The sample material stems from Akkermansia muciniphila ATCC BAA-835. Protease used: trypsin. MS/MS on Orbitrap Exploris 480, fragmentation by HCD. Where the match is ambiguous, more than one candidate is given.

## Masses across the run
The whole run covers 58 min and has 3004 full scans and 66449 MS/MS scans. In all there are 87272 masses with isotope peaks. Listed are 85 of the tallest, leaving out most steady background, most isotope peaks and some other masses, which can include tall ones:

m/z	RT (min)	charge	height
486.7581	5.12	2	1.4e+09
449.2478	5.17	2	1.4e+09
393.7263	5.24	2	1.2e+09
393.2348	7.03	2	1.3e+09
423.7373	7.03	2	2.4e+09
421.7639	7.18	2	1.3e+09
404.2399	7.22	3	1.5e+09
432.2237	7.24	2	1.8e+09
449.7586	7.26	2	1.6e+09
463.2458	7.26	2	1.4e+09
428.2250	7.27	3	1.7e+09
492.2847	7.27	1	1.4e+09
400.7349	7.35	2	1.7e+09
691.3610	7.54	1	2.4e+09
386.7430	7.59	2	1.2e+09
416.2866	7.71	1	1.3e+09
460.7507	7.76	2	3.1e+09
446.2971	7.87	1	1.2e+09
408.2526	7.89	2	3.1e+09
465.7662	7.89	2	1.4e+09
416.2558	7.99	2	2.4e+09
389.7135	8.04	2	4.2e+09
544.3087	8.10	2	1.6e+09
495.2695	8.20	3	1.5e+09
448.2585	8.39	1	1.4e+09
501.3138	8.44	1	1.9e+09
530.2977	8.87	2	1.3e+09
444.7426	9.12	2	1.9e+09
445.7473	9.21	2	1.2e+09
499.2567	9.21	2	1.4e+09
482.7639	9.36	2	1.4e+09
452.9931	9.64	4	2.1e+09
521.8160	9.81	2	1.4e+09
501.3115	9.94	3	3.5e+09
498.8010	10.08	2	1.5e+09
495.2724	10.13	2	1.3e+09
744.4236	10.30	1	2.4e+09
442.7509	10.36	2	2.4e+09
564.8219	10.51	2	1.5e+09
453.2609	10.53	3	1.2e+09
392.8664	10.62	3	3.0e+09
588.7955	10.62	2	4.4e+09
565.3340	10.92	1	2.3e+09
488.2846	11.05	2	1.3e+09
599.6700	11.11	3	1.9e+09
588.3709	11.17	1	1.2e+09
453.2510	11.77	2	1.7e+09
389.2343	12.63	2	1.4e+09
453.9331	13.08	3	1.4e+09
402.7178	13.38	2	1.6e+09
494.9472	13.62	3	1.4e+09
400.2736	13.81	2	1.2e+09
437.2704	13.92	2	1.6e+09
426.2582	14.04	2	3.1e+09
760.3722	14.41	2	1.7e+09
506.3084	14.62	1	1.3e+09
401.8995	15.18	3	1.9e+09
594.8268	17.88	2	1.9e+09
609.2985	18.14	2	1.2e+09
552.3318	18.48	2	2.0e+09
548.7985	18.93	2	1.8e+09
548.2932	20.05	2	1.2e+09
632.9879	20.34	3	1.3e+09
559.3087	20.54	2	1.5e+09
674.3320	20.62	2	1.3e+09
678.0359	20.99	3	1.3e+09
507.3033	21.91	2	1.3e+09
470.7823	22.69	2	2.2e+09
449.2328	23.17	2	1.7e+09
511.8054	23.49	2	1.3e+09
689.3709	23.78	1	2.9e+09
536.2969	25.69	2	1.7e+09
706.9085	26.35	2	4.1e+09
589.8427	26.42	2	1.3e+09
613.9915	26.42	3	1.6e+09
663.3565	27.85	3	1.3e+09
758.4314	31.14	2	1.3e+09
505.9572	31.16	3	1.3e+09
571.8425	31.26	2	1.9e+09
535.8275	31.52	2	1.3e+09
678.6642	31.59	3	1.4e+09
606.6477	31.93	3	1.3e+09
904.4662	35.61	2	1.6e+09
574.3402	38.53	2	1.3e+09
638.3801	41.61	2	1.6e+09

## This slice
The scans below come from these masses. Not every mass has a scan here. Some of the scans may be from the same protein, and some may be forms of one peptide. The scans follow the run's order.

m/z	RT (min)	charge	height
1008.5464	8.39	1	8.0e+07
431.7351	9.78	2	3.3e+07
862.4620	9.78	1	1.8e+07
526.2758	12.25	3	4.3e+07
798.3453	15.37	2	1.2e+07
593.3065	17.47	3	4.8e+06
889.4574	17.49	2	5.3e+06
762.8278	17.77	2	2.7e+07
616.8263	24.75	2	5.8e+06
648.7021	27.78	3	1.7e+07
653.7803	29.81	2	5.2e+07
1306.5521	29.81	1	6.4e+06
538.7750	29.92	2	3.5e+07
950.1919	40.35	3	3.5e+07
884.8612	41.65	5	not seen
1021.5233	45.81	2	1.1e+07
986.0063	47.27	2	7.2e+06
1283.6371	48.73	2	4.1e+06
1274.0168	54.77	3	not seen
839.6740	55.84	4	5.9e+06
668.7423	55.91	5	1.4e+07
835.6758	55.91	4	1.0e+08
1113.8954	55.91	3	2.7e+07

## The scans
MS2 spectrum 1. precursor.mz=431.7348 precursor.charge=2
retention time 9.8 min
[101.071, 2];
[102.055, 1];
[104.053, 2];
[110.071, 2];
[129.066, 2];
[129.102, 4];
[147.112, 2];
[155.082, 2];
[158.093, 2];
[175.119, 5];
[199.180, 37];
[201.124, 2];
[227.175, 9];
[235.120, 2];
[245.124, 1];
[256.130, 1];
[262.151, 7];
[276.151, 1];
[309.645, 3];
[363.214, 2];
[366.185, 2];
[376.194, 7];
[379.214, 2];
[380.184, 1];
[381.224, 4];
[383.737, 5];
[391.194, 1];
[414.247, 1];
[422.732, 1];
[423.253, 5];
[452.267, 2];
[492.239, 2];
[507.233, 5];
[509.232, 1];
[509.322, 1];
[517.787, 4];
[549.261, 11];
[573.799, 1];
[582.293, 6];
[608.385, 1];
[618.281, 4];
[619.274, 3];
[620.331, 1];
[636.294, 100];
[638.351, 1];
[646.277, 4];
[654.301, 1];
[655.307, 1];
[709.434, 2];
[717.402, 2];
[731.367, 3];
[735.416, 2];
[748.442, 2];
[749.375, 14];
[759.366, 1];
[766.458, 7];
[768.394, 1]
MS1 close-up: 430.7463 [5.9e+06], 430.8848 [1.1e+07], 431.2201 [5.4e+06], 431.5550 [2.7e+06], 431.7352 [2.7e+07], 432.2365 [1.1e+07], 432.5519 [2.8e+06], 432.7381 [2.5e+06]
Candidates:
1. LLSGTESR (0.99)
Source protein: Vitamin B12-dependent ribonucleotide reductase (Amuc_1970, B2UNR7)
Peaks accounted for: 102.055 -> imm E; 158.093 -> y_1-17; 175.119 -> y_1; 199.180 -> a_2; 201.124 -> int(LS); 227.175 -> b_2; 245.124 -> y_2-17; 262.151 -> y_2; 309.645 -> y_6-18^2; 366.185 -> y_7-18^2; 391.194 -> y_3; 422.732 -> precursor-18^2; 492.239 -> y_4; 549.261 -> y_5; 618.281 -> y_6-18; 636.294 -> y_6; 731.367 -> y_7-18; 749.375 -> y_7

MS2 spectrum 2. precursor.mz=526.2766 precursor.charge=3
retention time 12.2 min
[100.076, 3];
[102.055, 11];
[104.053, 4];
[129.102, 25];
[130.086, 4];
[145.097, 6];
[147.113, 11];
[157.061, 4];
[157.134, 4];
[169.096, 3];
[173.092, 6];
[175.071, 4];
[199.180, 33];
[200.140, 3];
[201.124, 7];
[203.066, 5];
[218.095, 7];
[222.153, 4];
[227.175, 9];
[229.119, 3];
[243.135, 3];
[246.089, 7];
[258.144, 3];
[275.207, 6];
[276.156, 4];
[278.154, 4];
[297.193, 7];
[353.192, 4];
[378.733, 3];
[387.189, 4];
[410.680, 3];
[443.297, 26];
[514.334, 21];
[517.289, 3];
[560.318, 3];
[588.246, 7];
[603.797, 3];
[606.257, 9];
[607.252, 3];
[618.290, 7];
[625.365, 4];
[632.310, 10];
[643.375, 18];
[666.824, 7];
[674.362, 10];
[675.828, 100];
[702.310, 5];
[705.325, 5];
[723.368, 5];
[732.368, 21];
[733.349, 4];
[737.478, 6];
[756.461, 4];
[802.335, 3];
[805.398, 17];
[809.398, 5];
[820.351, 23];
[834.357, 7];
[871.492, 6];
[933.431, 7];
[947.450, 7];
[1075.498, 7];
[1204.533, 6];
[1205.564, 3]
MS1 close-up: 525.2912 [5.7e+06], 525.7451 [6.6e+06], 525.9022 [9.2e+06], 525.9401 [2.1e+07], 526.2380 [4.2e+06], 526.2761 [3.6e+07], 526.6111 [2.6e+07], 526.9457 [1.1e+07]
Candidates:
1. LLSGTESRSEIQEK (0.99)
Source protein: Vitamin B12-dependent ribonucleotide reductase (Amuc_1970, B2UNR7)
Peaks accounted for: 102.055 -> imm E; 129.102 -> y_1-18; 130.086 -> y_1-17; 147.113 -> y_1; 199.180 -> a_2; 227.175 -> b_2; 258.144 -> y_2-18; 276.156 -> y_2; 387.189 -> y_3-17; 517.289 -> y_4; 603.797 -> y_10^2; 632.310 -> y_11^2; 666.824 -> y_12-18^2; 675.828 -> y_12^2; 723.368 -> y_13-18^2; 732.368 -> y_13^2

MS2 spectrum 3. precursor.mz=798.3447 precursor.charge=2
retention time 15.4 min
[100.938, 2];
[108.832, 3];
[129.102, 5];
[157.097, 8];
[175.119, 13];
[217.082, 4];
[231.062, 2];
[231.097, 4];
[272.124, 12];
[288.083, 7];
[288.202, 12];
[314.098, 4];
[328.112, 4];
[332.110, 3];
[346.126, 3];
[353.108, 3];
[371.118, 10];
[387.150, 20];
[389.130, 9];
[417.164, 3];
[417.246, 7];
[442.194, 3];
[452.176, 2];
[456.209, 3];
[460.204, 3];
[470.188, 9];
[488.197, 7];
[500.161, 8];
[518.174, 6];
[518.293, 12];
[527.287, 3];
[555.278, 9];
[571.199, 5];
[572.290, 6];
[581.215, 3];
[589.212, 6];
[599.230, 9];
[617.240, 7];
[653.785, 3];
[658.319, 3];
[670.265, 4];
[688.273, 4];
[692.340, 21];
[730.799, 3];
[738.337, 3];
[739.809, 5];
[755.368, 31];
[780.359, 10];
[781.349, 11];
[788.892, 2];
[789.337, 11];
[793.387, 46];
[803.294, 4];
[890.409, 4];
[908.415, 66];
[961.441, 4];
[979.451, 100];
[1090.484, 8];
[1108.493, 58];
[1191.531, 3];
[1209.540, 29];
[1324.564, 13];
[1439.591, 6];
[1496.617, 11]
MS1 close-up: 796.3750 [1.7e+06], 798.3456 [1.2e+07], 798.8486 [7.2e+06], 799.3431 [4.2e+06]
Candidates:
1. VGDDTEADTC(+71.04)TEIR (0.90)
Source protein: Vitamin B12-dependent ribonucleotide reductase (Amuc_1970, B2UNR7)
Peaks accounted for: 129.102 -> a_2; 157.097 -> b_2; 175.119 -> y_1; 217.082 -> int(DT); 231.062 -> int(DD); 231.097 -> int(TE); 272.124 -> b_3; 288.083 -> int(GDD); 288.202 -> y_2; 314.098 -> int(DDT-18); 328.112 -> int(DTE-18); 332.110 -> int(DDT); 346.126 -> int(DTE); 387.150 -> b_4; 389.130 -> int(GDDT); 417.164 -> int(DTEA); 417.246 -> y_3; 460.204 -> a_5; 470.188 -> b_5-18; 488.197 -> b_5; 518.293 -> y_4; 599.230 -> b_6-18; 617.240 -> b_6; 653.785 -> y_11-18^2; 670.265 -> b_7-18; 688.273 -> b_7; 692.340 -> y_5; 739.809 -> y_13-18^2; 789.337 -> precursor-18^2; 793.387 -> y_6; 890.409 -> y_7-18; 908.415 -> y_7; 961.441 -> y_8-18; 979.451 -> y_8; 1090.484 -> y_9-18; 1108.493 -> y_9; 1191.531 -> y_10-18; 1209.540 -> y_10; 1324.564 -> y_11; 1439.591 -> y_12; 1496.617 -> y_13

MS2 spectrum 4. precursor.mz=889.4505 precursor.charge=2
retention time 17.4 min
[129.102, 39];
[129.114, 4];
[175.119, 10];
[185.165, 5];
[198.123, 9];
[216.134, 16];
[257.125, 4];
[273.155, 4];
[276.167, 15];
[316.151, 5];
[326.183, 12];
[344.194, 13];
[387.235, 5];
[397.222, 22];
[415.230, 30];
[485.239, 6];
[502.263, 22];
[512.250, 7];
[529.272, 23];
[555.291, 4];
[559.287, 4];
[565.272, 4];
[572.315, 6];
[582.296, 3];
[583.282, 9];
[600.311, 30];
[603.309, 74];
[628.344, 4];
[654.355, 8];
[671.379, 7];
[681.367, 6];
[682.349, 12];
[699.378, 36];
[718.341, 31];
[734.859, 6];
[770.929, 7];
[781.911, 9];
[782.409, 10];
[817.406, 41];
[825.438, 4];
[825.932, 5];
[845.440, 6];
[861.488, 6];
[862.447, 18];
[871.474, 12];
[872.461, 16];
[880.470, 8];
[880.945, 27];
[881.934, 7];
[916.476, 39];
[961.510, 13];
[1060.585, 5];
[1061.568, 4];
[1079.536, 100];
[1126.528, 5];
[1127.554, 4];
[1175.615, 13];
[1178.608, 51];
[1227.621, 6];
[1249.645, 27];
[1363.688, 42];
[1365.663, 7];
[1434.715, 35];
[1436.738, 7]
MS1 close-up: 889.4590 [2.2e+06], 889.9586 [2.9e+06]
Candidates:
1. AGSKANAVYVVDTPETR (0.90)
Source protein: Vitamin B12-dependent ribonucleotide reductase (Amuc_1970, B2UNR7)
Peaks accounted for: 129.114 -> imm R; 175.119 -> y_1; 198.123 -> int(SK-18); 216.134 -> int(SK); 257.125 -> int(ANA); 273.155 -> int(GSK); 276.167 -> y_2; 316.151 -> int(VDT); 326.183 -> b_4-18; 344.194 -> b_4; 387.235 -> a_5; 397.222 -> b_5-18; 415.230 -> b_5; 485.239 -> y_4-17; 502.263 -> y_4; 512.250 -> b_6-17; 529.272 -> b_6; 572.315 -> a_7; 582.296 -> b_7-18; 583.282 -> b_7-17; 600.311 -> b_7; 603.309 -> y_5; 681.367 -> b_8-18; 682.349 -> y_12^2; 699.378 -> b_8; 718.341 -> y_6; 781.911 -> y_14^2; 782.409 -> y_14^2 M+1; 817.406 -> y_7; 825.438 -> y_15^2; 825.932 -> y_15^2 M+1; 862.447 -> b_9; 880.945 -> precursor-17^2; 916.476 -> y_8; 961.510 -> b_10; 1060.585 -> b_11; 1079.536 -> y_9; 1175.615 -> b_12; 1178.608 -> y_10; 1249.645 -> y_11; 1363.688 -> y_12; 1434.715 -> y_13

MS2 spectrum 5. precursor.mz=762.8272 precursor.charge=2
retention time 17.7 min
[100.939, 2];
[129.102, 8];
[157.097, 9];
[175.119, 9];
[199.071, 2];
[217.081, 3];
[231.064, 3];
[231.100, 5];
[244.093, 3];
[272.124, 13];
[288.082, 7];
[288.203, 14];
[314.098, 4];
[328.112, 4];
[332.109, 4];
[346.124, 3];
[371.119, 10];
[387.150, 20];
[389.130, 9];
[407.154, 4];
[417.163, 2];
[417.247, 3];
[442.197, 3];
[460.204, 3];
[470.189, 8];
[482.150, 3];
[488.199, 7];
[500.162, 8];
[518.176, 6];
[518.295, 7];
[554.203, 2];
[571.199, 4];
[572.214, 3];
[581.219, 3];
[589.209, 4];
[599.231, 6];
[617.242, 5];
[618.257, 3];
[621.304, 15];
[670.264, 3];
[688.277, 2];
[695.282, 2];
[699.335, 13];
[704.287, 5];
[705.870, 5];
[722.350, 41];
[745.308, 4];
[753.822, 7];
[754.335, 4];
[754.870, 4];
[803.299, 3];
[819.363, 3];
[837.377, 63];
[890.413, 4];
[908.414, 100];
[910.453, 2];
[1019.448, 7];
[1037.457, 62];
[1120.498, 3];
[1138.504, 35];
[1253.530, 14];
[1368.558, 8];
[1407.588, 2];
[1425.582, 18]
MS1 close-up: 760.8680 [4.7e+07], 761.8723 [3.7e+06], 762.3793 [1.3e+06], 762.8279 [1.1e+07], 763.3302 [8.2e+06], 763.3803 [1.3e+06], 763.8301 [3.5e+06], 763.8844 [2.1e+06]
Against scan 3, this peptide measures about 71.04 Da lighter. Shared peaks include scan 3's b_4, b_5, b_6, b_7, y_1, y_2, y_3 and y_4. Shifted by that mass: that scan's y_5 to 621.304, y_6 to 722.350, y_7 to 837.377, y_8 to 908.414, y_9 to 1037.457.
Candidates:
1. VGDDTEADTCTEIR (0.99)
Source protein: Vitamin B12-dependent ribonucleotide reductase (Amuc_1970, B2UNR7)
Peaks accounted for: 129.102 -> a_2; 157.097 -> b_2; 175.119 -> y_1; 199.071 -> int(DT-18); 217.081 -> int(DT); 231.100 -> int(TE); 272.124 -> b_3; 288.082 -> int(GDD); 288.203 -> y_2; 314.098 -> int(DDT-18); 328.112 -> int(DTE-18); 332.109 -> int(DDT); 346.124 -> int(DTE); 387.150 -> b_4; 389.130 -> int(GDDT); 417.163 -> int(DTEA); 417.247 -> y_3; 460.204 -> a_5; 470.189 -> b_5-18; 488.199 -> b_5; 518.295 -> y_4; 599.231 -> b_6-18; 617.242 -> b_6; 618.257 -> y_11-18^2; 621.304 -> y_5; 670.264 -> b_7-18; 688.277 -> b_7; 704.287 -> y_13-18^2; 722.350 -> y_6; 753.822 -> precursor-18^2; 803.299 -> b_8; 819.363 -> y_7-18; 837.377 -> y_7; 908.414 -> y_8; 1019.448 -> y_9-18; 1037.457 -> y_9; 1120.498 -> y_10-18; 1138.504 -> y_10; 1253.530 -> y_11; 1368.558 -> y_12; 1425.582 -> y_13

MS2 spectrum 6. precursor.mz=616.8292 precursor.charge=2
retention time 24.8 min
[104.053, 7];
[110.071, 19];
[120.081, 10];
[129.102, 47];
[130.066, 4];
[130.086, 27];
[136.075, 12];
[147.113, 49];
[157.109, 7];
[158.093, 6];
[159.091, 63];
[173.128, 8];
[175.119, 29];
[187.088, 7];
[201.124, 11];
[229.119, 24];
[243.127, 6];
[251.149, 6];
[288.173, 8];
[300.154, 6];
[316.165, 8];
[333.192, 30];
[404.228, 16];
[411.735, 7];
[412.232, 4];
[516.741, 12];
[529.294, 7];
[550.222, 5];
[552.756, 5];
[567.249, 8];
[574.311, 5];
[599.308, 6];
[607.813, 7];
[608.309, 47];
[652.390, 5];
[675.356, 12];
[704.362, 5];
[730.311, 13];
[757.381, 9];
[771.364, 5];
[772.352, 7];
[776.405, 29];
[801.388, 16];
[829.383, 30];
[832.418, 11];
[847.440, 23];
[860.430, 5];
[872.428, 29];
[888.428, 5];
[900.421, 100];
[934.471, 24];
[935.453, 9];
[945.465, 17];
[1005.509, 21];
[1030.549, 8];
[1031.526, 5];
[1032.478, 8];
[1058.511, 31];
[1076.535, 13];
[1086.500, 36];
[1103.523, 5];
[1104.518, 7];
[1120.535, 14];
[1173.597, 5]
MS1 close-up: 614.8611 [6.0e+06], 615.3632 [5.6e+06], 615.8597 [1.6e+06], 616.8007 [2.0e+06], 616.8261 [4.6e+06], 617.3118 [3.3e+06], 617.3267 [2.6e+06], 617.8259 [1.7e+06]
Candidates:
1. RMIGAPMMGIR (0.90)
Source protein: Uncharacterized protein (Amuc_1993, B2UP33)
Peaks accounted for: 104.053 -> imm M; 157.109 -> y_1-18; 158.093 -> y_1-17; 175.119 -> y_1; 529.294 -> b_5; 607.813 -> precursor-18^2; 608.309 -> precursor-17^2; 704.362 -> y_6; 757.381 -> b_7; 832.418 -> y_8; 860.430 -> a_8; 888.428 -> b_8; 945.465 -> b_9; 1058.511 -> b_10; 1076.535 -> y_10

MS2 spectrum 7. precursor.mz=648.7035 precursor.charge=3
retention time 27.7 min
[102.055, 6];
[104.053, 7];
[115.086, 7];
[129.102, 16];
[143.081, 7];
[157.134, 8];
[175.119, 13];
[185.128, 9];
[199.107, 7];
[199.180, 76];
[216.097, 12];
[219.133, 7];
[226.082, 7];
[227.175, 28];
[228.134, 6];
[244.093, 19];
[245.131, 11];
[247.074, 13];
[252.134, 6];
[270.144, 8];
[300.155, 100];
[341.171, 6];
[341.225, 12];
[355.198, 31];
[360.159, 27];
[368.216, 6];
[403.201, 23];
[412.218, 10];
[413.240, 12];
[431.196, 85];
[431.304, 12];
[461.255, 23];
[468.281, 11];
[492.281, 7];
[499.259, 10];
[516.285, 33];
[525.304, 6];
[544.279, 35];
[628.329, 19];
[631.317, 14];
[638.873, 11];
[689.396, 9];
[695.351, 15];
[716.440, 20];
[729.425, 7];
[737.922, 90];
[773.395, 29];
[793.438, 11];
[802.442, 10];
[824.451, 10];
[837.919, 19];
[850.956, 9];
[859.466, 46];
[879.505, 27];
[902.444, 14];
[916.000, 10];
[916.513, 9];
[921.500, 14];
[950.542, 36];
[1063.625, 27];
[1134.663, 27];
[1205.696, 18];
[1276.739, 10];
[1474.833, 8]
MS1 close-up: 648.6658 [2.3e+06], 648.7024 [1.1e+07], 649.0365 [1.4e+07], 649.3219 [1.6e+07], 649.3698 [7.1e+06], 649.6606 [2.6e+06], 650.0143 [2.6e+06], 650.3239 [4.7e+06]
Candidates: none found

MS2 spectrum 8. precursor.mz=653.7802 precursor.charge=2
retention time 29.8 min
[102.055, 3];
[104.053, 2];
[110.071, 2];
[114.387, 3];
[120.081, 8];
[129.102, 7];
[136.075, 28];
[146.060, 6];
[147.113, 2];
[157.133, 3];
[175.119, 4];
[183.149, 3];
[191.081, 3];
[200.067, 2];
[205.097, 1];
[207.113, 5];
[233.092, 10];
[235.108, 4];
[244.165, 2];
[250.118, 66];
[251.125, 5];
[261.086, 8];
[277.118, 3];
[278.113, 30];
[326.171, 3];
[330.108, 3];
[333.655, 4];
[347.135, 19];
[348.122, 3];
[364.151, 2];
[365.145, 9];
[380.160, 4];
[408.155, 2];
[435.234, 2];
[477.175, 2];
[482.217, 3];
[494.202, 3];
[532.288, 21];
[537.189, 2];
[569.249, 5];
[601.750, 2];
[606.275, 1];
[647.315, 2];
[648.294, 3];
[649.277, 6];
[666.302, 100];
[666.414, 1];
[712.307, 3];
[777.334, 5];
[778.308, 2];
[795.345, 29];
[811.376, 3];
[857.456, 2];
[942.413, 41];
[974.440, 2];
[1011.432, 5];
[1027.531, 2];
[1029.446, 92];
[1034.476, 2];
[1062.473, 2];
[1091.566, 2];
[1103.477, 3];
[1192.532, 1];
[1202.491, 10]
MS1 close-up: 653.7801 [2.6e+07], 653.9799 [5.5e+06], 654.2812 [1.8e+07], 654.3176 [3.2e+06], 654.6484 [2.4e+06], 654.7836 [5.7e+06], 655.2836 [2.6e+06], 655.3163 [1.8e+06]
Candidates:
1. NYSFEPSGFCR (0.99)
Source protein: Vitamin B12-dependent ribonucleotide reductase (Amuc_1970, B2UNR7)
Peaks accounted for: 102.055 -> imm E; 120.081 -> imm F; 136.075 -> imm Y; 175.119 -> y_1; 205.097 -> int(GF); 207.113 -> int(SF-28); 235.108 -> int(SF); 250.118 -> a_2; 261.086 -> b_2-17; 277.118 -> int(FE); 278.113 -> b_2; 333.655 -> y_6^2; 347.135 -> b_3-18; 348.122 -> b_3-17; 364.151 -> int(SFE); 365.145 -> b_3; 482.217 -> y_4; 494.202 -> b_4-18; 569.249 -> y_5; 648.294 -> y_6-18; 649.277 -> y_6-17; 666.302 -> y_6; 777.334 -> y_7-18; 795.345 -> y_7; 942.413 -> y_8

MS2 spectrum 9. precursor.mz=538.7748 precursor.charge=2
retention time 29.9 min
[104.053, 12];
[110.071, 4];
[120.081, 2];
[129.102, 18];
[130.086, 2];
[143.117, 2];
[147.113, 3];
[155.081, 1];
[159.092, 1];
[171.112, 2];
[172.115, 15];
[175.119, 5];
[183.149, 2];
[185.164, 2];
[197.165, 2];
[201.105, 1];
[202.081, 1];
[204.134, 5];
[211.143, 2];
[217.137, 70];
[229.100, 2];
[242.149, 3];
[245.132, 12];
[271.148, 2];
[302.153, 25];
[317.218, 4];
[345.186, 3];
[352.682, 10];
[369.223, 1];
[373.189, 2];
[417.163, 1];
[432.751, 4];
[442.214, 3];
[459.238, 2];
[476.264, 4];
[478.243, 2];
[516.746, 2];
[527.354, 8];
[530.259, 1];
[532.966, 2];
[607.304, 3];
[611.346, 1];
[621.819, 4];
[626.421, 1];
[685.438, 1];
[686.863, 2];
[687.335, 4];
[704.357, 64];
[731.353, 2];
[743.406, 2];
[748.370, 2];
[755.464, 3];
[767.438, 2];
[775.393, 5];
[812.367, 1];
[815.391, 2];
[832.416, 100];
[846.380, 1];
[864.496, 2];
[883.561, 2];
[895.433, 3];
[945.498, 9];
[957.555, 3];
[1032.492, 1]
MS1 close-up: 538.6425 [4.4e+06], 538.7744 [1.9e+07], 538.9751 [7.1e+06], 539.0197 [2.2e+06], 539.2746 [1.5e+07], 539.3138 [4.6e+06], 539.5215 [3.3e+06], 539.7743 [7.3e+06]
Compared with scan 6, the neutral mass is about 156.11 Da lighter. The peaks in common include scan 6's y_1, y_6 and y_8. Moved by the same mass: scan 6's b_5 to 373.189 (b_4 here).
Candidates:
1. MIGAPMMGIR (0.99)
Source protein: Uncharacterized protein (Amuc_1993, B2UP33)
Peaks accounted for: 104.053 -> imm M; 143.117 -> int(IG-28); 171.112 -> int(IG); 175.119 -> y_1; 201.105 -> int(PM-28); 217.137 -> a_2; 229.100 -> int(PM); 242.149 -> int(IGA); 245.132 -> b_2; 302.153 -> b_3; 352.682 -> y_6^2; 373.189 -> b_4; 417.163 -> int(PMMG); 459.238 -> y_4-17; 476.264 -> y_4; 530.259 -> precursor-17^2; 607.304 -> y_5; 687.335 -> y_6-17; 704.357 -> y_6; 775.393 -> y_7; 815.391 -> y_8-17; 832.416 -> y_8; 945.498 -> y_9
Another precursor seems to contribute: KIMDGWKEVPILGK (3+, m/z 538.64): 147.113 -> y_1; 204.134 -> y_2; 317.218 -> y_3; 527.354 -> y_5; 626.421 -> y_6; 731.353 -> b_6; 755.464 -> y_7; 883.561 -> y_8

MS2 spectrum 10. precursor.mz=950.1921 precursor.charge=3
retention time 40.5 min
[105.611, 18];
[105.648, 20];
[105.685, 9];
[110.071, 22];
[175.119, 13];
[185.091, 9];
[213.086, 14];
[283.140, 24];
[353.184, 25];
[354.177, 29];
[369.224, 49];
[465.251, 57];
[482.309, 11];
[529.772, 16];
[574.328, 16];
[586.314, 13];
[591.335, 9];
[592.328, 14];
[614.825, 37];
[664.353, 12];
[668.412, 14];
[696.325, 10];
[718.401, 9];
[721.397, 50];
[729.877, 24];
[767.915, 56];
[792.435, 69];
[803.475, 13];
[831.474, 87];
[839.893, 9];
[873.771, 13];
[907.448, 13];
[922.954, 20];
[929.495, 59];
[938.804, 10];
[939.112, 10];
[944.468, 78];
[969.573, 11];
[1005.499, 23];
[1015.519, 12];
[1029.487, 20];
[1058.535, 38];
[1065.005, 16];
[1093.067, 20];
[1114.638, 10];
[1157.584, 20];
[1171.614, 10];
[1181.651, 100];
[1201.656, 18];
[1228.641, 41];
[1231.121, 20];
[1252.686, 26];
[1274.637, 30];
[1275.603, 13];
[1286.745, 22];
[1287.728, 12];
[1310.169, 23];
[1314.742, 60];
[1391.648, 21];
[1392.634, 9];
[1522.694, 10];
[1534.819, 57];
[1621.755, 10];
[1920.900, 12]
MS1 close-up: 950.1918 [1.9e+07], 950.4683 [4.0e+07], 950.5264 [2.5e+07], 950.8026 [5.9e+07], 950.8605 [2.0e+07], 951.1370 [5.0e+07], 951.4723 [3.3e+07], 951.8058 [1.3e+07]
Candidates:
1. LRDVFSIPSVSLPGQAPDTTVSVLPPR (0.90)
Source protein: Vitamin B12-dependent ribonucleotide reductase (Amuc_1970, B2UNR7)
Peaks accounted for: 175.119 -> y_1; 283.140 -> int(PGQ); 354.177 -> int(PGQA); 369.224 -> y_3; 482.309 -> y_4; 591.335 -> y_11^2; 592.328 -> b_11-18^2; 668.412 -> y_6; 767.915 -> y_15^2; 803.475 -> a_7; 831.474 -> b_7; 969.573 -> y_9; 1114.638 -> b_10; 1181.651 -> y_11; 1201.656 -> b_11; 1252.686 -> y_12; 1286.745 -> a_12; 1314.742 -> b_12; 1534.819 -> y_15
Another precursor seems to contribute: ETASFEALRPSSDMVGLEHAFNLATR (3+, m/z 950.47): 574.328 -> y_5; 721.397 -> y_6; 792.435 -> y_7; 929.495 -> y_8; 1005.499 -> b_9; 1058.535 -> y_9; 1228.641 -> y_11; 1391.648 -> b_13; 1621.755 -> b_15; 1920.900 -> b_18

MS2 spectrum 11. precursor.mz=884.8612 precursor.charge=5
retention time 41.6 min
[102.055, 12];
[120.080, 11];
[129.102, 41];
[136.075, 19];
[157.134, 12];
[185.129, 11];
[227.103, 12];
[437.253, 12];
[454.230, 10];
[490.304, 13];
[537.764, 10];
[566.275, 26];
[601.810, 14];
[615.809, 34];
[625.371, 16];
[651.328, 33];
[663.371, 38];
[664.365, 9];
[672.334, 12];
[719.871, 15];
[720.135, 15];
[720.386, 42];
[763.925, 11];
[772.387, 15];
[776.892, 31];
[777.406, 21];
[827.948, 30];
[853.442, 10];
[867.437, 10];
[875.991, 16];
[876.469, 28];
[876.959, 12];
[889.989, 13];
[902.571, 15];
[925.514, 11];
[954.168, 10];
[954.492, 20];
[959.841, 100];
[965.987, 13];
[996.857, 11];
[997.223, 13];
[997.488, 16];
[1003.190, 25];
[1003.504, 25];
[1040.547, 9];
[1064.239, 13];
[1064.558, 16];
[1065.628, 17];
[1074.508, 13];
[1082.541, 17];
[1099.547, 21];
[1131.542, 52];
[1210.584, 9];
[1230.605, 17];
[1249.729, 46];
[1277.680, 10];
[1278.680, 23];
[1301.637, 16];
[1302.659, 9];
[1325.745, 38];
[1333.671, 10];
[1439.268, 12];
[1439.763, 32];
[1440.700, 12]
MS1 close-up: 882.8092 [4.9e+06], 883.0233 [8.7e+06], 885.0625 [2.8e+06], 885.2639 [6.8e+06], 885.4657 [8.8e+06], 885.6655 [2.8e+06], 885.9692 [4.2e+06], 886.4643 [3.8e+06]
Candidates: no confident match

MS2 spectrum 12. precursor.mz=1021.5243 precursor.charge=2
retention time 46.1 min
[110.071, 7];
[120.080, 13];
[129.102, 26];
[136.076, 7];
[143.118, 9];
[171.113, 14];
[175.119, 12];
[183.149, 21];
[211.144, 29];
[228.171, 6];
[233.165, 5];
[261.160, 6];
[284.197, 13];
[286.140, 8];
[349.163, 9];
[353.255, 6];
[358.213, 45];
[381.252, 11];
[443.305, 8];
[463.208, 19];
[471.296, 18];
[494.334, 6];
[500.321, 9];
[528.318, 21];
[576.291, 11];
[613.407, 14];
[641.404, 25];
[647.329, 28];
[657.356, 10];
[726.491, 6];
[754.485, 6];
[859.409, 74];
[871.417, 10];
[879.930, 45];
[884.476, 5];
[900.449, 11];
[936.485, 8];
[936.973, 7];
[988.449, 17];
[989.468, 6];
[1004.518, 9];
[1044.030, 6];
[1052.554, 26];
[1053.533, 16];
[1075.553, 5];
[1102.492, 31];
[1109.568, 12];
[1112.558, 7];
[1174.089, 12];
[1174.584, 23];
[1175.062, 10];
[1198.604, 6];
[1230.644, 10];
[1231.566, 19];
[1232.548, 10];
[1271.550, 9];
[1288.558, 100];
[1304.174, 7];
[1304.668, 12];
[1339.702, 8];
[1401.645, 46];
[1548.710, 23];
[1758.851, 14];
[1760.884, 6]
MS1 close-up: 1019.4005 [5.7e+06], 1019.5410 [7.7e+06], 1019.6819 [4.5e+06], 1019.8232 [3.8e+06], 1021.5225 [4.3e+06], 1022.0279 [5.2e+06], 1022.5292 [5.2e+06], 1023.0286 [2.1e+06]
Candidates:
1. GLLPLFLGENEPDALNC(+71.04)R (0.90)
Source protein: Uncharacterized protein (Amuc_1993, B2UP33)
Peaks accounted for: 120.080 -> imm F; 143.118 -> a_2; 171.113 -> b_2; 175.119 -> y_1; 183.149 -> int(LP-28); 211.144 -> int(LP); 233.165 -> int(LF-28); 261.160 -> int(LF); 284.197 -> b_3; 349.163 -> y_2; 353.255 -> a_4; 358.213 -> int(PLF); 381.252 -> b_4; 463.208 -> y_3; 471.296 -> int(LPLF); 494.334 -> b_5; 528.318 -> int(PLFLG); 576.291 -> y_4; 613.407 -> a_6; 641.404 -> b_6; 647.329 -> y_5; 657.356 -> int(PLFLGE); 726.491 -> a_7; 754.485 -> b_7; 859.409 -> y_7; 871.417 -> y_15-17^2; 879.930 -> y_15^2; 988.449 -> y_8; 1102.492 -> y_9; 1288.558 -> y_11; 1401.645 -> y_12; 1548.710 -> y_13; 1758.851 -> y_15

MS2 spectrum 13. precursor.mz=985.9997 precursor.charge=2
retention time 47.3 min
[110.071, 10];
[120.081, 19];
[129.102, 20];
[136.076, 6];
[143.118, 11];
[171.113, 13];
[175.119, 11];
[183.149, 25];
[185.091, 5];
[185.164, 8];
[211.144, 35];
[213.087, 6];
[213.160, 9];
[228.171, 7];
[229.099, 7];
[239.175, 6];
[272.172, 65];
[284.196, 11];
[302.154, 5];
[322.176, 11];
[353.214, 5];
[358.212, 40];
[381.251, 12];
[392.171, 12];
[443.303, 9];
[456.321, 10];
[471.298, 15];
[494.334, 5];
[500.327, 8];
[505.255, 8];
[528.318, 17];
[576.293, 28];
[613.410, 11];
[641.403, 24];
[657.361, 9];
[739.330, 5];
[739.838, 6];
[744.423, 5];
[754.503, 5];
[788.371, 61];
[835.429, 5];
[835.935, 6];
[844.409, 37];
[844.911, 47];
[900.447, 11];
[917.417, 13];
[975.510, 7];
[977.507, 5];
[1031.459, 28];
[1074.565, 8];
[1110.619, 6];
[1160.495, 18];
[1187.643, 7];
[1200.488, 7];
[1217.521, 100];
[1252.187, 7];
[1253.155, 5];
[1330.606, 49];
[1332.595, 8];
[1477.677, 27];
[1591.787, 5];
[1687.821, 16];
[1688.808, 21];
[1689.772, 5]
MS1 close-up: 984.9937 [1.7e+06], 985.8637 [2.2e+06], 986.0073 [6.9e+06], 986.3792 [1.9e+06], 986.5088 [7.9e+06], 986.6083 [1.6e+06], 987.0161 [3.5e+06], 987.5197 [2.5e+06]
Relative to scan 12, the neutral mass is about 71.05 Da lighter. The peaks in common include scan 12's b_2, b_3, b_4, b_5, b_6 and y_1. Shifted by that mass: that scan's y_4 to 505.255, y_5 to 576.293, y_7 to 788.371, y_8 to 917.417, y_9 to 1031.459.
Candidates:
1. GLLPLFLGENEPDALNCR (0.90)
Source protein: Uncharacterized protein (Amuc_1993, B2UP33)
Peaks accounted for: 120.081 -> imm F; 143.118 -> a_2; 171.113 -> b_2; 175.119 -> y_1; 183.149 -> int(LP-28); 185.091 -> int(PD-28); 211.144 -> int(LP); 213.087 -> int(PD); 284.196 -> b_3; 358.212 -> int(PLF); 381.251 -> b_4; 392.171 -> y_3; 471.298 -> int(LPLF); 494.334 -> b_5; 505.255 -> y_4; 528.318 -> int(PLFLG); 576.293 -> y_5; 613.410 -> a_6; 641.403 -> b_6; 657.361 -> int(PLFLGE); 788.371 -> y_7; 844.409 -> y_15^2; 844.911 -> y_15^2 M+1; 917.417 -> y_8; 1031.459 -> y_9; 1160.495 -> y_10; 1200.488 -> y_11-17; 1217.521 -> y_11; 1330.606 -> y_12; 1477.677 -> y_13; 1687.821 -> y_15

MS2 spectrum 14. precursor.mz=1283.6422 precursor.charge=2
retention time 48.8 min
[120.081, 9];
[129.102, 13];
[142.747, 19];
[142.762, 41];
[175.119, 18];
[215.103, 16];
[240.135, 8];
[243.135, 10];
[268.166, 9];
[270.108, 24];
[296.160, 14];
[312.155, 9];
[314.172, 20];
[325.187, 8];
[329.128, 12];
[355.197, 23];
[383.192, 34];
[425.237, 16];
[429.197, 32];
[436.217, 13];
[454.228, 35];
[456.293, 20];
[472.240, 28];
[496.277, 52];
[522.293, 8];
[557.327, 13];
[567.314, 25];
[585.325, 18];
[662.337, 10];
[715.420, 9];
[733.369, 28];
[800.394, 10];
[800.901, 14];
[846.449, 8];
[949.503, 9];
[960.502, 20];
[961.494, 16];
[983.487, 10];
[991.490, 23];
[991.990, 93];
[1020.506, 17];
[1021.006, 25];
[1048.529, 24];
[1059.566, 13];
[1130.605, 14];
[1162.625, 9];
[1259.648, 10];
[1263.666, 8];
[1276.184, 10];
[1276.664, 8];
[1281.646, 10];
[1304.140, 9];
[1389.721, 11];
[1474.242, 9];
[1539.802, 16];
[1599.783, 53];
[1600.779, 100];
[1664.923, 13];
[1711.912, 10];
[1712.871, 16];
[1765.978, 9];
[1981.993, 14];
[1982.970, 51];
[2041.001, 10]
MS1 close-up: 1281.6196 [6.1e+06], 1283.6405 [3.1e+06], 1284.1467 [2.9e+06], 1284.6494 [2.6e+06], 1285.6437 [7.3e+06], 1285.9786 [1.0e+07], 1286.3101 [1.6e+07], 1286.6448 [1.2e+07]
Candidates:
1. ELAASLPGDIPNEEAVNIANELMR (0.99)
Source protein: Lipoprotein (Amuc_1217, B2URF7)
Peaks accounted for: 175.119 -> y_1; 243.135 -> b_2; 268.166 -> int(LPG); 270.108 -> int(PGD); 296.160 -> b_3-18; 314.172 -> b_3; 325.187 -> int(IPN); 355.197 -> int(SLPG); 383.192 -> int(LPGD); 429.197 -> int(EEAV); 454.228 -> b_5-18; 472.240 -> b_5; 567.314 -> b_6-18; 585.325 -> b_6; 662.337 -> y_5; 733.369 -> y_6; 800.394 -> y_14^2; 800.901 -> y_14^2 M+1; 846.449 -> y_7; 949.503 -> b_10-18; 960.502 -> y_8; 991.490 -> y_18^2; 1059.566 -> y_9; 1130.605 -> y_10; 1259.648 -> y_11; 1599.783 -> y_14; 1600.779 -> y_14 M+1; 1712.871 -> y_15; 1981.993 -> y_18

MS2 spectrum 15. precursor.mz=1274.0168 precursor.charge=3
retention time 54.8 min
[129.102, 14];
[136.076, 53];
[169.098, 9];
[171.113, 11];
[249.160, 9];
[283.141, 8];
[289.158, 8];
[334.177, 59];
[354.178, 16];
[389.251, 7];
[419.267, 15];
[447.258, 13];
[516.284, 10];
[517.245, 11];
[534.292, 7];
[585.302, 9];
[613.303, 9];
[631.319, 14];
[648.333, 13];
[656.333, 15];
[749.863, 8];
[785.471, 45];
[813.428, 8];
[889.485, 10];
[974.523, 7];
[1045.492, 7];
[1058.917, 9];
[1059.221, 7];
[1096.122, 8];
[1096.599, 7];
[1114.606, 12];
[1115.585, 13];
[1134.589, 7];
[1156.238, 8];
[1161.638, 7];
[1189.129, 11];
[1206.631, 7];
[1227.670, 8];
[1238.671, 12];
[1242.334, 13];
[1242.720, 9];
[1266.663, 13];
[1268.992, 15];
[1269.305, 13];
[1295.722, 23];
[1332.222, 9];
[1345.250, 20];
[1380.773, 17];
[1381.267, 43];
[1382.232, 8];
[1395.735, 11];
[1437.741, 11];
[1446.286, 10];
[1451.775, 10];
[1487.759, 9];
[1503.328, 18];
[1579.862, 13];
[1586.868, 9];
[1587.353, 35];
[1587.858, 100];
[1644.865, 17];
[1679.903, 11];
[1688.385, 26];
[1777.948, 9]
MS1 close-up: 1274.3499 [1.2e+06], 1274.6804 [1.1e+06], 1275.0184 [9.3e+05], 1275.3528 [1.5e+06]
Candidates:
1. VAYISNPANMAVLTADELAVVNGAAHIESIPWLNKK (0.90)
Source protein: Vitamin B12-dependent ribonucleotide reductase (Amuc_1970, B2UNR7)
Peaks accounted for: 129.102 -> y_1-18; 136.076 -> imm Y; 171.113 -> b_2; 283.141 -> int(NPA); 334.177 -> b_3; 389.251 -> y_3; 419.267 -> a_4; 447.258 -> b_4; 516.284 -> b_5-18; 534.292 -> b_5; 631.319 -> b_6-17; 648.333 -> b_6; 785.471 -> y_6; 1096.599 -> y_9-18; 1114.606 -> y_9; 1238.671 -> y_23^2; 1586.868 -> y_30^2

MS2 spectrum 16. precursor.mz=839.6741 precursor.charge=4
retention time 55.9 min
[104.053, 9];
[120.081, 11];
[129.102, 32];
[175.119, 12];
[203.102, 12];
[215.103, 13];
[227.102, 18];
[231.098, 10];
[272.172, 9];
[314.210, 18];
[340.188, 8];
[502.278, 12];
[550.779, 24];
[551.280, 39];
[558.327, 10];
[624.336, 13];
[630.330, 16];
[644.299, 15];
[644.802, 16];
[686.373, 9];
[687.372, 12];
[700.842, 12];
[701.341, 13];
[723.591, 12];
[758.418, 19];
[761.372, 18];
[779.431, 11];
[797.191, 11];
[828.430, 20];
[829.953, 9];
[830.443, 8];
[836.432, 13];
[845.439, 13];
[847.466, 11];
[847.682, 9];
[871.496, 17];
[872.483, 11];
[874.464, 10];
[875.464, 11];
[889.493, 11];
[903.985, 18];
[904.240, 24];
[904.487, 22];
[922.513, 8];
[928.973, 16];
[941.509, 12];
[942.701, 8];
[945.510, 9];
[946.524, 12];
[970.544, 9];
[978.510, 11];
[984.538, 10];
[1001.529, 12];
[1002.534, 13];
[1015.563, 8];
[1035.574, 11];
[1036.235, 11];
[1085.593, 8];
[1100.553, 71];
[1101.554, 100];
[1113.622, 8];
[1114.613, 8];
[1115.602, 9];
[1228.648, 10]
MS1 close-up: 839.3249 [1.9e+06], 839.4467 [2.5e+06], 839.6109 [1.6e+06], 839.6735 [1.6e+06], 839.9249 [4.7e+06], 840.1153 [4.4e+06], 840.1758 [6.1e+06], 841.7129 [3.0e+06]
Candidates:
1. M(+15.99)FKANHVWEQLVNAGSDAIDEIIAEASKPR (0.85)
2. something unlisted (0.15)
Source protein: Vitamin B12-dependent ribonucleotide reductase (Amuc_1970, B2UNR7)
Peaks accounted for: 104.053 -> imm M; 120.081 -> imm F; 175.119 -> y_1; 203.102 -> b_3-18^2; 272.172 -> y_2; 558.327 -> y_5; 644.299 -> b_10^2; 644.802 -> b_10^2 M+1; 687.372 -> y_6; 700.842 -> b_11^2; 701.341 -> b_11^2 M+1; 758.418 -> y_7; 836.432 -> y_16^2; 871.496 -> y_8; 928.973 -> y_18^2; 978.510 -> y_19^2; 1113.622 -> y_10; 1228.648 -> y_11

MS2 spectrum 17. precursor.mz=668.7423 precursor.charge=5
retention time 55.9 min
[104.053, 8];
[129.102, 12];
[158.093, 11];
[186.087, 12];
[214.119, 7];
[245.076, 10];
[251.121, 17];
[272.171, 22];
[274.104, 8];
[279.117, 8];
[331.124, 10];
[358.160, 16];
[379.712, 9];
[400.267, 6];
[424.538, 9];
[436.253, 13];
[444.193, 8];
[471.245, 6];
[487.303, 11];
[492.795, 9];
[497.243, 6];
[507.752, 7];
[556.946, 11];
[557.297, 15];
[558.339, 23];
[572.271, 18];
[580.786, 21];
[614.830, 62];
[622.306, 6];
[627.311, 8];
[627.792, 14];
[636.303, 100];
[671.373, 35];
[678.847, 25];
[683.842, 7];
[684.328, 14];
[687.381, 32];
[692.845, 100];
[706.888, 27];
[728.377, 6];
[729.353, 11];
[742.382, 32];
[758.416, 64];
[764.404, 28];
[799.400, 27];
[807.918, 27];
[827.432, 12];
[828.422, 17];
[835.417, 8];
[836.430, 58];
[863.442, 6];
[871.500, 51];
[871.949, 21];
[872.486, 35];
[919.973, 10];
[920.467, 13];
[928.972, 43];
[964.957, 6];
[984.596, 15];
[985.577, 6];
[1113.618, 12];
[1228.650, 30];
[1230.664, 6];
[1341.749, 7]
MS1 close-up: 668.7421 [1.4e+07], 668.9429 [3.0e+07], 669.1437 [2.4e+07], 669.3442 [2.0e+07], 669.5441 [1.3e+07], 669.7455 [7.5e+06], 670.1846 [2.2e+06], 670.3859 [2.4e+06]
Relative to scan 16, the neutral mass is about 15.99 Da lighter. Shared peaks include scan 16's y_5, y_6, y_7, y_8, y_10, y_11, y_16^2 and y_18^2. Moved by the same mass, divided by the ion's charge: scan 16's b_10^2 to 636.303, b_11^2 to 692.845.
Candidates:
1. MFKANHVWEQLVNAGSDAIDEIIAEASKPR (0.99)
Source protein: Vitamin B12-dependent ribonucleotide reductase (Amuc_1970, B2UNR7)
Peaks accounted for: 104.053 -> imm M; 158.093 -> y_1-17; 186.087 -> int(AN); 214.119 -> int(VN); 245.076 -> int(DE); 251.121 -> a_2; 272.171 -> y_2; 274.104 -> int(SDA); 279.117 -> b_2; 331.124 -> int(AGSD); 358.160 -> int(IDE); 379.712 -> y_7^2; 400.267 -> y_3; 424.538 -> b_10^3; 436.253 -> y_8^2; 471.245 -> int(IDEI); 487.303 -> y_4; 492.795 -> y_9^2; 507.752 -> b_8^2; 556.946 -> b_14^3; 558.339 -> y_5; 572.271 -> b_9^2; 614.830 -> y_11^2; 627.792 -> b_10-17^2; 636.303 -> b_10^2; 671.373 -> y_12^2; 683.842 -> b_11-18^2; 684.328 -> b_11-17^2; 687.381 -> y_6; 692.845 -> b_11^2; 706.888 -> y_13^2; 729.353 -> b_6; 742.382 -> b_12^2; 758.416 -> y_7; 764.404 -> y_14^2; 799.400 -> b_13^2; 807.918 -> y_15^2; 827.432 -> y_16-18^2; 828.422 -> b_7; 836.430 -> y_16^2; 871.500 -> y_8; 871.949 -> y_17^2; 919.973 -> y_18-18^2; 920.467 -> y_18-17^2; 928.972 -> y_18^2; 1113.618 -> y_10; 1228.650 -> y_11; 1341.749 -> y_12

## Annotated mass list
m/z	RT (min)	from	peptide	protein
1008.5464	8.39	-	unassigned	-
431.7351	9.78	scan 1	LLSGTESR	Vitamin B12-dependent ribonucleotide reductase (B2UNR7)
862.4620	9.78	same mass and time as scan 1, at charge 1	LLSGTESR	Vitamin B12-dependent ribonucleotide reductase (B2UNR7)
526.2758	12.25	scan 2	LLSGTESRSEIQEK	Vitamin B12-dependent ribonucleotide reductase (B2UNR7)
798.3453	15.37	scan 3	VGDDTEADTC(+71.04)TEIR	Vitamin B12-dependent ribonucleotide reductase (B2UNR7)
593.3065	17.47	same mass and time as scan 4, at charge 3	AGSKANAVYVVDTPETR	Vitamin B12-dependent ribonucleotide reductase (B2UNR7)
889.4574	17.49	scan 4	AGSKANAVYVVDTPETR	Vitamin B12-dependent ribonucleotide reductase (B2UNR7)
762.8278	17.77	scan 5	VGDDTEADTCTEIR	Vitamin B12-dependent ribonucleotide reductase (B2UNR7)
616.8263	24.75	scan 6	RMIGAPMMGIR	Uncharacterized protein (B2UP33)
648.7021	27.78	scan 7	unassigned	-
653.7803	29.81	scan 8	NYSFEPSGFCR	Vitamin B12-dependent ribonucleotide reductase (B2UNR7)
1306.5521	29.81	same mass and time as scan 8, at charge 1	NYSFEPSGFCR	Vitamin B12-dependent ribonucleotide reductase (B2UNR7)
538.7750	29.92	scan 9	MIGAPMMGIR	Uncharacterized protein (B2UP33)
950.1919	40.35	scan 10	LRDVFSIPSVSLPGQAPDTTVSVLPPR	Vitamin B12-dependent ribonucleotide reductase (B2UNR7)
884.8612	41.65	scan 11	unassigned	-
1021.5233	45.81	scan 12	GLLPLFLGENEPDALNC(+71.04)R	Uncharacterized protein (B2UP33)
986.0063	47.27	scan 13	GLLPLFLGENEPDALNCR	Uncharacterized protein (B2UP33)
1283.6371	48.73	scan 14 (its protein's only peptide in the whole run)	ELAASLPGDIPNEEAVNIANELMR	Lipoprotein (B2URF7) (rests on one peptide)
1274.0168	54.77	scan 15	VAYISNPANMAVLTADELAVVNGAAHIESIPWLNKK	Vitamin B12-dependent ribonucleotide reductase (B2UNR7)
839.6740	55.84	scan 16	M(+15.99)FKANHVWEQLVNAGSDAIDEIIAEASKPR	Vitamin B12-dependent ribonucleotide reductase (B2UNR7)
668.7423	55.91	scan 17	MFKANHVWEQLVNAGSDAIDEIIAEASKPR	Vitamin B12-dependent ribonucleotide reductase (B2UNR7)
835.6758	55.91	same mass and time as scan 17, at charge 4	MFKANHVWEQLVNAGSDAIDEIIAEASKPR	Vitamin B12-dependent ribonucleotide reductase (B2UNR7)
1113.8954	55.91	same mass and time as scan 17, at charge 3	MFKANHVWEQLVNAGSDAIDEIIAEASKPR	Vitamin B12-dependent ribonucleotide reductase (B2UNR7)

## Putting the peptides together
- Scans 1, 2, 3, 4, 5, 8, 10, 15, 16 and 17: 8 peptides of Vitamin B12-dependent ribonucleotide reductase (Amuc_1970, B2UNR7). These scans cover residues 796-845, 918-964, 1043-1067 and 1092-1118 of its 1180 residues.
- Scans 6, 9, 12 and 13: 3 peptides of Uncharacterized protein (Amuc_1993, B2UP33). These scans cover residues 84-101 and 162-172 of its 315 residues.